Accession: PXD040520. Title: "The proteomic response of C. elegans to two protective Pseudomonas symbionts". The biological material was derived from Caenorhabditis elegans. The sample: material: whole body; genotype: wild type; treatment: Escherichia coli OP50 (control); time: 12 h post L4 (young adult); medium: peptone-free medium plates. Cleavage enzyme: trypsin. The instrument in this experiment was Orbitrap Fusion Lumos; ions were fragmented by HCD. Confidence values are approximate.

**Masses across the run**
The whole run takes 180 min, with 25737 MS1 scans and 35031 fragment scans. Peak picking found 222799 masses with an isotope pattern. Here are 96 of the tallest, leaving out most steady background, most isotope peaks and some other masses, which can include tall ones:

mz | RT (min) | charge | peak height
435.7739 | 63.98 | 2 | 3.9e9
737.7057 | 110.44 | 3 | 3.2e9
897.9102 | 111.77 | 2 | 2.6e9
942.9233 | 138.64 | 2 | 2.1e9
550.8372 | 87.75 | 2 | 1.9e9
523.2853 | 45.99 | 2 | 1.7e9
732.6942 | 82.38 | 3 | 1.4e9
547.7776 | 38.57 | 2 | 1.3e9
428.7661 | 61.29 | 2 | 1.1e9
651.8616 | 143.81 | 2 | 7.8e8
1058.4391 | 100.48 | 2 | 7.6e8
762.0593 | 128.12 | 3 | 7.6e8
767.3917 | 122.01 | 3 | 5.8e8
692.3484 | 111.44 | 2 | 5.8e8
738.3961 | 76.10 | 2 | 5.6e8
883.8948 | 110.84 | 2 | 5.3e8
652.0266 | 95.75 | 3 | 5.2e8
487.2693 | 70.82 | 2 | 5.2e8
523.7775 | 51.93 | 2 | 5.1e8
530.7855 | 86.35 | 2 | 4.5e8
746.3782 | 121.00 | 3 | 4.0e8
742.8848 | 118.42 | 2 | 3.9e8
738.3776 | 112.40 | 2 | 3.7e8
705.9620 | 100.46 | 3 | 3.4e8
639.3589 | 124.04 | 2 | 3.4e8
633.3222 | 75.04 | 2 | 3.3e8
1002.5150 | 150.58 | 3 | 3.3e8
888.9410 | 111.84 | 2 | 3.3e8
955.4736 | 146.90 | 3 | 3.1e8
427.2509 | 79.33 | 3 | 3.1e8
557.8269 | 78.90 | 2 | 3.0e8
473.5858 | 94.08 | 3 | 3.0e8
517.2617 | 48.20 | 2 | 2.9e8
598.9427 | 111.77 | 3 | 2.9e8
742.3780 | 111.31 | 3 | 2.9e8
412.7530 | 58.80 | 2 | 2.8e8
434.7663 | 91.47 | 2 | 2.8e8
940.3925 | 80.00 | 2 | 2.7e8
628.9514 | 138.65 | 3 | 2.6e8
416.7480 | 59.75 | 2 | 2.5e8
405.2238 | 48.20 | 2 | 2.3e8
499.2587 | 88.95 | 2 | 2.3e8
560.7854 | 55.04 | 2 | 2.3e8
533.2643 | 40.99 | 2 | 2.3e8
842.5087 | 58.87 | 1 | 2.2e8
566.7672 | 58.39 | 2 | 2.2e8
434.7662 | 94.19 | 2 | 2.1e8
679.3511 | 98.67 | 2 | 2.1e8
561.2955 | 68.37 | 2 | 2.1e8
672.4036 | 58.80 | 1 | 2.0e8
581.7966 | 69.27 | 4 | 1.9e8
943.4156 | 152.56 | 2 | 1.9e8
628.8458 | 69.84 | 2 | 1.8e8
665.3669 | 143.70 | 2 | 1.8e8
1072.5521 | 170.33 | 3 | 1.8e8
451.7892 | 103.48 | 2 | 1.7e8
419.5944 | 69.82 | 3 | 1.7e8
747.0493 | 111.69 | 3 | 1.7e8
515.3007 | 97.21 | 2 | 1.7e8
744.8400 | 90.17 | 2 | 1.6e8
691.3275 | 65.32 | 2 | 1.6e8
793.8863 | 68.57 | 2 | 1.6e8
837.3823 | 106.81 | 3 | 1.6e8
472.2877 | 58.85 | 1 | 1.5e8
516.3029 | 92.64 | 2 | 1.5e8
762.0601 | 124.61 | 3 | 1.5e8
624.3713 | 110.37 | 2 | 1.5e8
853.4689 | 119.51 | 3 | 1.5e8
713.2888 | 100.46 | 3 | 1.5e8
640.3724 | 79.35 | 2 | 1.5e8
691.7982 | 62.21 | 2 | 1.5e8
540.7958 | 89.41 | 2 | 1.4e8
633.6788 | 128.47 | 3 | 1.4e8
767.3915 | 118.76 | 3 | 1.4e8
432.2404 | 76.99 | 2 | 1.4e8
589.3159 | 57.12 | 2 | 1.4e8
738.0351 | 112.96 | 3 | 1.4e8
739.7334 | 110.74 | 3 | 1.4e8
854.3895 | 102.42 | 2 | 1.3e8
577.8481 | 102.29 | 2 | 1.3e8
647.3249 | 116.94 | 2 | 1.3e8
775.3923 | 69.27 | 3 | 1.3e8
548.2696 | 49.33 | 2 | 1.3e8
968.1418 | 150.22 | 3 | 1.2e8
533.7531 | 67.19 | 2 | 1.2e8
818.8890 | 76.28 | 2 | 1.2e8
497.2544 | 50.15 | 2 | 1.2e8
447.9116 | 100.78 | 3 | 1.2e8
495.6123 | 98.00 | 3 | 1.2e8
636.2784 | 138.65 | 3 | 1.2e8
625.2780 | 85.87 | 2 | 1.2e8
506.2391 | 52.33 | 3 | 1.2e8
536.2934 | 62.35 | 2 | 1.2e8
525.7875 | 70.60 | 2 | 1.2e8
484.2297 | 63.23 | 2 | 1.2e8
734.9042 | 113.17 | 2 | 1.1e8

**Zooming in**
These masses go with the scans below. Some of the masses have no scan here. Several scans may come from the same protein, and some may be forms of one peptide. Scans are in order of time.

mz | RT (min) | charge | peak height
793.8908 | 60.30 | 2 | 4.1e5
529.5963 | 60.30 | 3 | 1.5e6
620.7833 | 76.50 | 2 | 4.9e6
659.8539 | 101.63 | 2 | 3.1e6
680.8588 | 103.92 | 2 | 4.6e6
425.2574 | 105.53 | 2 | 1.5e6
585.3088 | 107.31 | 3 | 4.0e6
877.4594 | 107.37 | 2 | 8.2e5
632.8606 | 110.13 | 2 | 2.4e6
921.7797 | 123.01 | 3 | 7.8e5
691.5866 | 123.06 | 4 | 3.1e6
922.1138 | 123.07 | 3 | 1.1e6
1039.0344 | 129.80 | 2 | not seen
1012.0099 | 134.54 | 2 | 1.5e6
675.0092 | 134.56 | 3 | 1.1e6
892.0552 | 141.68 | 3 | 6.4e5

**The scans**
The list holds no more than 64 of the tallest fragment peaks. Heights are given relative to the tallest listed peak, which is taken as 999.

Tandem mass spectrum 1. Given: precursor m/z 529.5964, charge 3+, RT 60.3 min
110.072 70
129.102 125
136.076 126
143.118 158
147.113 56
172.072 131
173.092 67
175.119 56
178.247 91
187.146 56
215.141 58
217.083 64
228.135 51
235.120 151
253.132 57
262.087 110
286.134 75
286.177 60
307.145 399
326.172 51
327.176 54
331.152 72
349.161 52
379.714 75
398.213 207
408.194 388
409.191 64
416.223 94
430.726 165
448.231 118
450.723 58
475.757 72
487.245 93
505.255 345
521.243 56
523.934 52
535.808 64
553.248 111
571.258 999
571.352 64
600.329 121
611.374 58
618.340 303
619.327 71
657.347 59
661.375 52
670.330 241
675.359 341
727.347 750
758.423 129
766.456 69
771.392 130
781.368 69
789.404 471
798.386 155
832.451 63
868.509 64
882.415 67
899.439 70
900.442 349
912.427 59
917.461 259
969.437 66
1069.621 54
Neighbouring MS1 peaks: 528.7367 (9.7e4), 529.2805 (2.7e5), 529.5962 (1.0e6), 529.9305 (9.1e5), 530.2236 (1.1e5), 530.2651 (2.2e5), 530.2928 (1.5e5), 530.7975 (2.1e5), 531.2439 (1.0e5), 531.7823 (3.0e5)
Match: HPNVGLGNAGVYTC[Carbamidomethyl]K
Est. probability: 99%
Protein: Basement membrane proteoglycan (unc-52, Q06561)
Peak annotations: imm H (110.072), y1-H2O (129.102), imm Y (136.076), y1 (147.113), GN internal (172.072), GLG internal (228.135), b2 (235.120), b5^2 (253.132), TC[Carbamidomethyl] internal (262.087), y4^2 (286.134), y2 (307.145), b3-H2O (331.152), b3 (349.161), y3 (408.194), b9^2 (430.726), b4 (448.231), b10-NH3^2 (450.723), b5-H2O (487.245), b5 (505.255), y4-H2O (553.248), y4 (571.258), b6-H2O (600.329), b6 (618.340), b7-H2O (657.347), y5 (670.330), b7 (675.359), y6 (727.347), b8-H2O (771.392), y7-NH3 (781.368), b8 (789.404), y7 (798.386), b10-H2O (899.439), b10-NH3 (900.442), y8 (912.427), b10 (917.461), y9 (969.437)

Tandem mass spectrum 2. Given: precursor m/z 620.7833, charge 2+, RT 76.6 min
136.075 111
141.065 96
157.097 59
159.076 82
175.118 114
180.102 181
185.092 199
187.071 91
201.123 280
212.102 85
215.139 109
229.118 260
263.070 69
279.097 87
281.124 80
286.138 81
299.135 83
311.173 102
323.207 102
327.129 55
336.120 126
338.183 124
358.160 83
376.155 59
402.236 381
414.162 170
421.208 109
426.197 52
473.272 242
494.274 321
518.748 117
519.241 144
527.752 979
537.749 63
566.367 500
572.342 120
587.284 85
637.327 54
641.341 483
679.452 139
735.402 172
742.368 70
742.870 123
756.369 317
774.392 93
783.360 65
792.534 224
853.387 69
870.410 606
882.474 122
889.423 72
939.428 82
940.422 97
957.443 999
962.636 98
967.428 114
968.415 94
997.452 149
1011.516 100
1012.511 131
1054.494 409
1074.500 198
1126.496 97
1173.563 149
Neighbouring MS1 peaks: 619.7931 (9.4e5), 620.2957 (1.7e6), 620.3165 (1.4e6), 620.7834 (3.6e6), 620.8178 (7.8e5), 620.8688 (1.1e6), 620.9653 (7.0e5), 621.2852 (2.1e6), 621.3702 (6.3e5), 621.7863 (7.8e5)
Match: ADPSNDFGVYR
Est. probability: 99%
Protein: Basement membrane proteoglycan (unc-52, Q06561)
Peak annotations: imm Y (136.075), GV internal (157.097), a2 (159.076), y1 (175.118), PS internal (185.092), b2 (187.071), PSN-H2O internal (281.124), PSN internal (299.135), y2 (338.183), DPSN internal (414.162), y4 (494.274), y9-H2O^2 (518.748), y9-NH3^2 (519.241), y9^2 (527.752), y5 (641.341), y6 (756.369), y7-NH3 (853.387), y7 (870.410), y8-H2O (939.428), y8-NH3 (940.422), y8 (957.443), y9 (1054.494)
Probably co-isolated: VEEFYVAPSAK (2+), giving b2 (229.118), b3 (358.160), y4 (402.236), y5 (473.272), y6 (572.342), y7 (735.402), y8 (882.474), y9 (1011.516)

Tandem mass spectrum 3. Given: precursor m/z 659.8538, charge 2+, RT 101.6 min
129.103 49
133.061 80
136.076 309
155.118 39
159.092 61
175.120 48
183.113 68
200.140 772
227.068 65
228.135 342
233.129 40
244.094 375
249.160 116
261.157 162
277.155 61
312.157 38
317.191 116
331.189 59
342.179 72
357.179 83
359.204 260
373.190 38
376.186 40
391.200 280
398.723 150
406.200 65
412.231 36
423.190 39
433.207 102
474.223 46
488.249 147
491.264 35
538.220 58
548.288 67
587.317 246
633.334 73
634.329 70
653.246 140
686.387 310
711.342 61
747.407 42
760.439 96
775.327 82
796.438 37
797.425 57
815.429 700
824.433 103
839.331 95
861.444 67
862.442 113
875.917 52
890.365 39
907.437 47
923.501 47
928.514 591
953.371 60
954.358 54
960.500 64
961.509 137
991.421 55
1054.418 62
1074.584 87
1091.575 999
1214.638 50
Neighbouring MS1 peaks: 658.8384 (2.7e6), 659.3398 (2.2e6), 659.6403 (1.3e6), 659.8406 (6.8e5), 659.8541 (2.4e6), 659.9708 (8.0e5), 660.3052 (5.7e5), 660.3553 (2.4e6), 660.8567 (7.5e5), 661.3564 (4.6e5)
Match: NIYIEVVEPSR
Est. probability: 99%
Protein: Basement membrane proteoglycan (unc-52, Q06561)
Peak annotations: imm Y (136.076), y1 (175.120), a2 (200.140), b2 (228.135), IY-CO internal (249.160), IY internal (277.155), y3-NH3 (342.179), y3 (359.204), b3-H2O (373.190), b3 (391.200), YIE internal (406.200), y4 (488.249), y5 (587.317), b5 (633.334), y6 (686.387), y7-H2O (797.425), y7 (815.429), y8 (928.514), b8 (960.500), y9 (1091.575)

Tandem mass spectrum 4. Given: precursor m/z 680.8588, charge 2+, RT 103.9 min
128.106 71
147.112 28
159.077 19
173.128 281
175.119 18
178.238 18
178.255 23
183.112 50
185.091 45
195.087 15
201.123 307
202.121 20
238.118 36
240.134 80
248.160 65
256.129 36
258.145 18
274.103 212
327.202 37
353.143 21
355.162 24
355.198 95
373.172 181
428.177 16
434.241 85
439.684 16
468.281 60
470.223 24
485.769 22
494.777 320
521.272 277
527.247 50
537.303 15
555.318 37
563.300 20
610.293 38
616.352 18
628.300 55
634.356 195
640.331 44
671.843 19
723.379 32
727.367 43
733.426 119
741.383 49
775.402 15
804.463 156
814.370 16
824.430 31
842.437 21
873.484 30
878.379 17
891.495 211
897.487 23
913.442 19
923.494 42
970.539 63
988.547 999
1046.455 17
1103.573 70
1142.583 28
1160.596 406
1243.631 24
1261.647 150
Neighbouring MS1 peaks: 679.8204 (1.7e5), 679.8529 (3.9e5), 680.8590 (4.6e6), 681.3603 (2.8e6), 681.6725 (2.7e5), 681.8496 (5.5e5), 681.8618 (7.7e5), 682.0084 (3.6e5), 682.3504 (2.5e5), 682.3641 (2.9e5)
Match: VTGDPSAVISWTK
Est. probability: 99%
Protein: Basement membrane proteoglycan (unc-52, Q06561)
Peak annotations: y1 (147.112), TG internal (159.077), a2 (173.128), b2-H2O (183.112), PS internal (185.091), b2 (201.123), PSA-H2O internal (238.118), b3-H2O (240.134), y2 (248.160), PSA internal (256.129), b3 (258.145), TGD internal (274.103), b4-H2O (355.162), PSAV internal (355.198), b4 (373.172), y3 (434.241), PSAVI internal (468.281), b5 (470.223), y9-H2O^2 (485.769), y9^2 (494.777), y4 (521.272), PSAVIS internal (555.318), y5-H2O (616.352), b7 (628.300), y5 (634.356), b8 (727.367), y6 (733.426), y7 (804.463), y8-H2O (873.484), y8 (891.495), y9-H2O (970.539), y9 (988.547), y10 (1103.573), y11-H2O (1142.583), y11 (1160.596), y12-H2O (1243.631), y12 (1261.647)

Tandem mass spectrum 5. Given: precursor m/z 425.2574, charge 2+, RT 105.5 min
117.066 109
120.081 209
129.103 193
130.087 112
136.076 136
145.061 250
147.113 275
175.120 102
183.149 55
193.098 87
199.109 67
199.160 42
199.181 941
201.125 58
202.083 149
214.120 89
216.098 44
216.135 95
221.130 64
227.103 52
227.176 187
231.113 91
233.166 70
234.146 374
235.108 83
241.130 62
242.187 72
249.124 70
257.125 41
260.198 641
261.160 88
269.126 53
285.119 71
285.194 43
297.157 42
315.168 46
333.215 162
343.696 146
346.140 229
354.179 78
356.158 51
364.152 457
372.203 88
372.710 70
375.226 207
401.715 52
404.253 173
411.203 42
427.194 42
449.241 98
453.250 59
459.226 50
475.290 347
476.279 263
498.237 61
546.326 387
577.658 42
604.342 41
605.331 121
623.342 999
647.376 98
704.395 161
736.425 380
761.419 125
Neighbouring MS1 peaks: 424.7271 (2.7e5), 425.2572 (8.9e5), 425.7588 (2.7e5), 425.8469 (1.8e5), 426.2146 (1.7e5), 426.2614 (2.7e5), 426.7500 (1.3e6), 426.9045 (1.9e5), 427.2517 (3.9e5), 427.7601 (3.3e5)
Match: LLFTDLK
Est. probability: 98%
Protein: Basement membrane proteoglycan (unc-52, Q06561)
Peak annotations: imm F (120.081), y1-H2O (129.103), y1-NH3 (130.087), y1 (147.113), a2 (199.181), FT-CO internal (221.130), b2 (227.176), FT-H2O internal (231.113), LF-CO internal (233.166), y2-H2O (242.187), FT internal (249.124), y2 (260.198), LF internal (261.160), FTD-H2O internal (346.140), FTD internal (364.152), y3 (375.226), b4 (475.290), y4 (476.279), y5-H2O (605.331), y5 (623.342), y6 (736.425)

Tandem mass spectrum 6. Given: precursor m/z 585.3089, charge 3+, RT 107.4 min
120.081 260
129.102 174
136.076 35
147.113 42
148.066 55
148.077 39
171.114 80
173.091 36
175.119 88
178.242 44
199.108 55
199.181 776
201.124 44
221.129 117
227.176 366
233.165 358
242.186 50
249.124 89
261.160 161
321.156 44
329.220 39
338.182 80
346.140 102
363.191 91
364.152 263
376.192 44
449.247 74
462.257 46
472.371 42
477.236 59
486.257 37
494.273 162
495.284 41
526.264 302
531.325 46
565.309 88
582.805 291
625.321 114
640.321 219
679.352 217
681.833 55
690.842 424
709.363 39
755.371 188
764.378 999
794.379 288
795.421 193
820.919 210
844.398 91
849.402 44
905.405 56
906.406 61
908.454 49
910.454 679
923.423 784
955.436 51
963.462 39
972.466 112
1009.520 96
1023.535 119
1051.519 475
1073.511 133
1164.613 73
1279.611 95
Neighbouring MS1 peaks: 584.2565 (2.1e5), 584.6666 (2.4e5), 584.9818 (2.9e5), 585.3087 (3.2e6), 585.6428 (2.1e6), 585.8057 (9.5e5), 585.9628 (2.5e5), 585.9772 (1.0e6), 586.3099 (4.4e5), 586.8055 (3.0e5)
Match: LLFTDLKEDNAGVYR
Est. probability: 99%
Protein: Basement membrane proteoglycan (unc-52, Q06561)
Peak annotations: imm F (120.081), imm Y (136.076), y1 (175.119), a2 (199.181), FT-CO internal (221.129), b2 (227.176), LF-CO internal (233.165), LK internal (242.186), FT internal (249.124), LF internal (261.160), y2-NH3 (321.156), y2 (338.182), FTD-H2O internal (346.140), FTD internal (364.152), LFTD internal (477.236), DLKE internal (486.257), y4 (494.273), y9^2 (526.264), y5 (565.309), y10^2 (582.805), y11^2 (640.321), y6 (679.352), y12-H2O^2 (681.833), y12^2 (690.842), y13-H2O^2 (755.371), y13^2 (764.378), y7 (794.379), y14^2 (820.919), y8-H2O (905.405), y8-H2O iso1 (906.406), y8 (923.423), y9 (1051.519)

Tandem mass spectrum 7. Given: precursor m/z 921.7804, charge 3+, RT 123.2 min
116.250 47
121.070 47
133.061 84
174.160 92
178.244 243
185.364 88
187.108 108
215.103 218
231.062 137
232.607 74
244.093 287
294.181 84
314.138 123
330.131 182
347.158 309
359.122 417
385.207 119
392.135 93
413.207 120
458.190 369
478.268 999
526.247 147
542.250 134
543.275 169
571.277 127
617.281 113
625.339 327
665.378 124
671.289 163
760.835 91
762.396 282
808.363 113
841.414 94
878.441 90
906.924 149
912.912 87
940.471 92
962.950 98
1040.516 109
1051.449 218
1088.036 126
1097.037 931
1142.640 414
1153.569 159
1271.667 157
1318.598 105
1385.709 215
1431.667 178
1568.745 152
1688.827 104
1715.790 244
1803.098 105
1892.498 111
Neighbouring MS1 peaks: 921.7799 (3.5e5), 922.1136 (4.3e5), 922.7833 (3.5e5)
Match: VDDQLPTDVEEHNEPGLLHFPSFK
Est. probability: 99%
Protein: Basement membrane proteoglycan (unc-52, Q06561)
Peak annotations: a2 (187.108), b2 (215.103), DD internal (231.062), DQ internal (244.093), y2 (294.181), PTD internal (314.138), b3 (330.131), DDQ internal (359.122), PTDV internal (413.207), b4 (458.190), y4 (478.268), PTDVE internal (542.250), a5 (543.275), b5 (571.277), y5 (625.339), PGLLHF internal (665.378), PTDVEE internal (671.289), y6 (762.396), y16^2 (940.471), y19-H2O^2 (1088.036), y19^2 (1097.037), y10 (1142.640), y20^2 (1153.569), y11 (1271.667), y12 (1385.709)

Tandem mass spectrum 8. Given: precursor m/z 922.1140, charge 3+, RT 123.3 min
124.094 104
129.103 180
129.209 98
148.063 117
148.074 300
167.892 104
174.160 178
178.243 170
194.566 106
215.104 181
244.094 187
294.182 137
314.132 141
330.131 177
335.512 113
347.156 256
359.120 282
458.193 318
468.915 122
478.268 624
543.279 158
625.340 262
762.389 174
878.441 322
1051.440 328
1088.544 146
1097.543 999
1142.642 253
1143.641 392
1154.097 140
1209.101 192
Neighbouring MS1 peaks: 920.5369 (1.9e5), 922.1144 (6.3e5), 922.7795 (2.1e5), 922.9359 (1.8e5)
Match: VDDQLPTDVEEHNEPGLLHFPSFK selected as M+1
Est. probability: 80%
Also possible: VDDQLPTDVEEHN[Deamidated]EPGLLHFPSFK (10%)
Protein: Basement membrane proteoglycan (unc-52, Q06561)
Peak annotations, taking the likeliest candidate: y1-H2O (129.103), b2 (215.104), y2 (294.182), b3 (330.131), DDQ internal (359.120), b4 (458.193), y4 (478.268), y5 (625.340), y6 (762.389), y10 (1142.642), y10 iso1 (1143.641), y21-NH3^2 (1209.101)

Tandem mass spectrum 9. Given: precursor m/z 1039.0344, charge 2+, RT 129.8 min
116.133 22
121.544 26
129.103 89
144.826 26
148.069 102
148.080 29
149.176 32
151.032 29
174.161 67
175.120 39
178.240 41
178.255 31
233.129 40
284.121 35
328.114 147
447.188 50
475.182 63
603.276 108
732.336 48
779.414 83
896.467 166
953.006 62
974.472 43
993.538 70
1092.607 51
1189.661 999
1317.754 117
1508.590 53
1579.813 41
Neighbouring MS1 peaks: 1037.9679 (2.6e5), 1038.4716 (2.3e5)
Match: GDLPDDFKPVTISEQFIR
Est. probability: 90%
Protein: Basement membrane proteoglycan (unc-52, Q06561)
Peak annotations: y1 (175.120), PDD internal (328.114), PDDF internal (475.182), PDDFK internal (603.276), y6 (779.414), y15^2 (896.467), y16^2 (953.006), y8 (993.538), y9 (1092.607), y10 (1189.661), y11 (1317.754)

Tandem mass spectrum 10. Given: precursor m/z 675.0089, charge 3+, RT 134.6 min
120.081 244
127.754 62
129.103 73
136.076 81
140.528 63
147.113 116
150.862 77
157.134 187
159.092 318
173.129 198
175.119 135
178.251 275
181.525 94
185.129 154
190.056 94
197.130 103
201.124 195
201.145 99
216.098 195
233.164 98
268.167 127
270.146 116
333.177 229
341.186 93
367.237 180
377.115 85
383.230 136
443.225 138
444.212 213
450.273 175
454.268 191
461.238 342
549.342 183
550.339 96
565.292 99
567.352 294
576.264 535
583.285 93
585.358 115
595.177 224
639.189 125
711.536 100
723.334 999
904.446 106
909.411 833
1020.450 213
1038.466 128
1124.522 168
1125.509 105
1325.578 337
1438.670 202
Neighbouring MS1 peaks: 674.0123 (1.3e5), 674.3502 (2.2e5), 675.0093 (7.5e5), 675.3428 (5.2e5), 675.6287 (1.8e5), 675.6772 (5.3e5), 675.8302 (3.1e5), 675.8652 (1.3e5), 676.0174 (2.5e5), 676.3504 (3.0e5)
Match: IATVSILGGSSQWFDQGEK
Est. probability: 99%
Protein: Basement membrane proteoglycan (unc-52, Q06561)
Peak annotations: imm F (120.081), y1-H2O (129.103), y1 (147.113), a2 (157.134), imm W (159.092), TV-CO internal (173.129), b2 (185.129), TV internal (201.124), SQ internal (216.098), b3-H2O (268.167), y3 (333.177), b4-H2O (367.237), y4-H2O (443.225), y4-NH3 (444.212), b5-H2O (454.268), y4 (461.238), b6-H2O (567.352), y5 (576.264), b6 (585.358), y6 (723.334), y7 (909.411), y8-NH3 (1020.450), y12 (1325.578), y13 (1438.670)

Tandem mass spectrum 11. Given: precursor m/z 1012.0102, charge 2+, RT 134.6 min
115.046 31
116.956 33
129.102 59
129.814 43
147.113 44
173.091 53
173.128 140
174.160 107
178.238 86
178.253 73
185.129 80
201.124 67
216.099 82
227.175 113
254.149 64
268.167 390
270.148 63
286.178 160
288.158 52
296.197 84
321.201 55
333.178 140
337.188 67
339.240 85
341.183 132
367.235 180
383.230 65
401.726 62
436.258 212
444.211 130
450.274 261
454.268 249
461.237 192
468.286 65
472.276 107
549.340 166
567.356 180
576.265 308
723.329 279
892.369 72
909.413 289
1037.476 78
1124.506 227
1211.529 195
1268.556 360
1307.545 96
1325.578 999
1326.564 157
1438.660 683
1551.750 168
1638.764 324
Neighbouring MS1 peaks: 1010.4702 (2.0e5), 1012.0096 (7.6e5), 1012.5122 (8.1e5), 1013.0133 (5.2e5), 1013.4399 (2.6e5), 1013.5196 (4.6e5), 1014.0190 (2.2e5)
The same neutral mass as scan 10, in a different charge state and at about the same time. The peaks in common include that scan's y1, y3, y4, y5, y6, y7, y12 and y13.
Match: IATVSILGGSSQWFDQGEK
Est. probability: 99%
Protein: Basement membrane proteoglycan (unc-52, Q06561)
Peak annotations: y1-H2O (129.102), y1 (147.113), AT internal (173.091), TV-CO internal (173.128), b2 (185.129), TV internal (201.124), SQ internal (216.099), IL internal (227.175), b3-H2O (268.167), b3 (286.178), TVS internal (288.158), y3 (333.178), b4-H2O (367.235), y4-NH3 (444.211), b5-H2O (454.268), y4 (461.237), b5 (472.276), b6-H2O (567.356), y5 (576.265), y6 (723.329), y7 (909.413), y8 (1037.476), y9 (1124.506), y10 (1211.529), y11 (1268.556), y12 (1325.578), y13 (1438.660), y14 (1551.750), y15 (1638.764)

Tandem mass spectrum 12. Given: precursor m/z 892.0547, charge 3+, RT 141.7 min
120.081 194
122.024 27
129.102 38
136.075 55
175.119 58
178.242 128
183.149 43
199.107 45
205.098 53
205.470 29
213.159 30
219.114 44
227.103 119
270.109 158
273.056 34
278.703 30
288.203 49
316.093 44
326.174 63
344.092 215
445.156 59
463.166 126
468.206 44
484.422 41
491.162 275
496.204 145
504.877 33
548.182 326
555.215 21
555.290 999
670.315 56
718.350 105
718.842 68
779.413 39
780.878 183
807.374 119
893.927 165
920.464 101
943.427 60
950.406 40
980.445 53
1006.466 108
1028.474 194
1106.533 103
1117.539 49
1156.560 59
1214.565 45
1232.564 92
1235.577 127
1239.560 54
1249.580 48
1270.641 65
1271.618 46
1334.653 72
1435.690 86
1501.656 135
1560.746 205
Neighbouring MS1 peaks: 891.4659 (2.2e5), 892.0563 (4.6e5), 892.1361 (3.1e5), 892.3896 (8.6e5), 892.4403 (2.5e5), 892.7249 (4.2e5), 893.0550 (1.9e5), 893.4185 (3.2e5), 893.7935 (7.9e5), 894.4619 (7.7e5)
Match: C[Pyro-carbamidomethyl]EAFGAPGDPEPEVEWLHDPGPER
Est. probability: 75%
Also possible: something unlisted (25%)
Protein: Basement membrane proteoglycan (unc-52, Q06561), if the peptide is right
Peak annotations: imm F (120.081), y1 (175.119), PE-CO internal (199.107), FG internal (205.098), AF internal (219.114), PE internal (227.103), PGD internal (270.109), b2 (273.056), a3 (316.093), PEV internal (326.174), b3 (344.092), a4 (463.166), b4 (491.162), PGDPE internal (496.204), b5 (548.182), y5 (555.290), y6 (670.315), y13^2 (780.878), y7 (807.374), y15^2 (893.927), y8 (920.464), y18^2 (1028.474), y9 (1106.533), y10 (1235.577), y11 (1334.653), y13 (1560.746)

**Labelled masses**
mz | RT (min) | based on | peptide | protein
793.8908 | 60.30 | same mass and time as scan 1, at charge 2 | HPNVGLGNAGVYTC[Carbamidomethyl]K | unc-52
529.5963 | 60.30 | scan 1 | HPNVGLGNAGVYTC[Carbamidomethyl]K | unc-52
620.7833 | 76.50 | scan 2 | ADPSNDFGVYR | unc-52
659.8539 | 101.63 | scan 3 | NIYIEVVEPSR | unc-52
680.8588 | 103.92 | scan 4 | VTGDPSAVISWTK | unc-52
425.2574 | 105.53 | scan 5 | LLFTDLK | unc-52
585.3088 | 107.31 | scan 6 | LLFTDLKEDNAGVYR | unc-52
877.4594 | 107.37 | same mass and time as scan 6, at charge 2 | LLFTDLKEDNAGVYR | unc-52
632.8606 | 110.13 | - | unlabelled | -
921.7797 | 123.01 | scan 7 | VDDQLPTDVEEHNEPGLLHFPSFK | unc-52
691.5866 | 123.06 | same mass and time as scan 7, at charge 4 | VDDQLPTDVEEHNEPGLLHFPSFK | unc-52
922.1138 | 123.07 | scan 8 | VDDQLPTDVEEHNEPGLLHFPSFK selected as M+1 (uncertain) | unc-52
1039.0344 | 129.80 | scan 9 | GDLPDDFKPVTISEQFIR | unc-52
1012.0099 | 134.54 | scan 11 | IATVSILGGSSQWFDQGEK | unc-52
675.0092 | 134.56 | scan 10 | IATVSILGGSSQWFDQGEK | unc-52
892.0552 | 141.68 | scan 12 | C[Pyro-carbamidomethyl]EAFGAPGDPEPEVEWLHDPGPER (uncertain) | unc-52, if the peptide is right

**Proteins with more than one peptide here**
- Scans 1, 2, 3, 4, 5, 6, 7, 8, 9, 10 and 11: 9 peptides of Basement membrane proteoglycan (unc-52, Q06561). These scans cover residues 2022-2054, 2065-2094, 2115-2138, 2231-2241, 2376-2388 and 2405-2419 of its 3375 residues. Scan 12 may belong here too.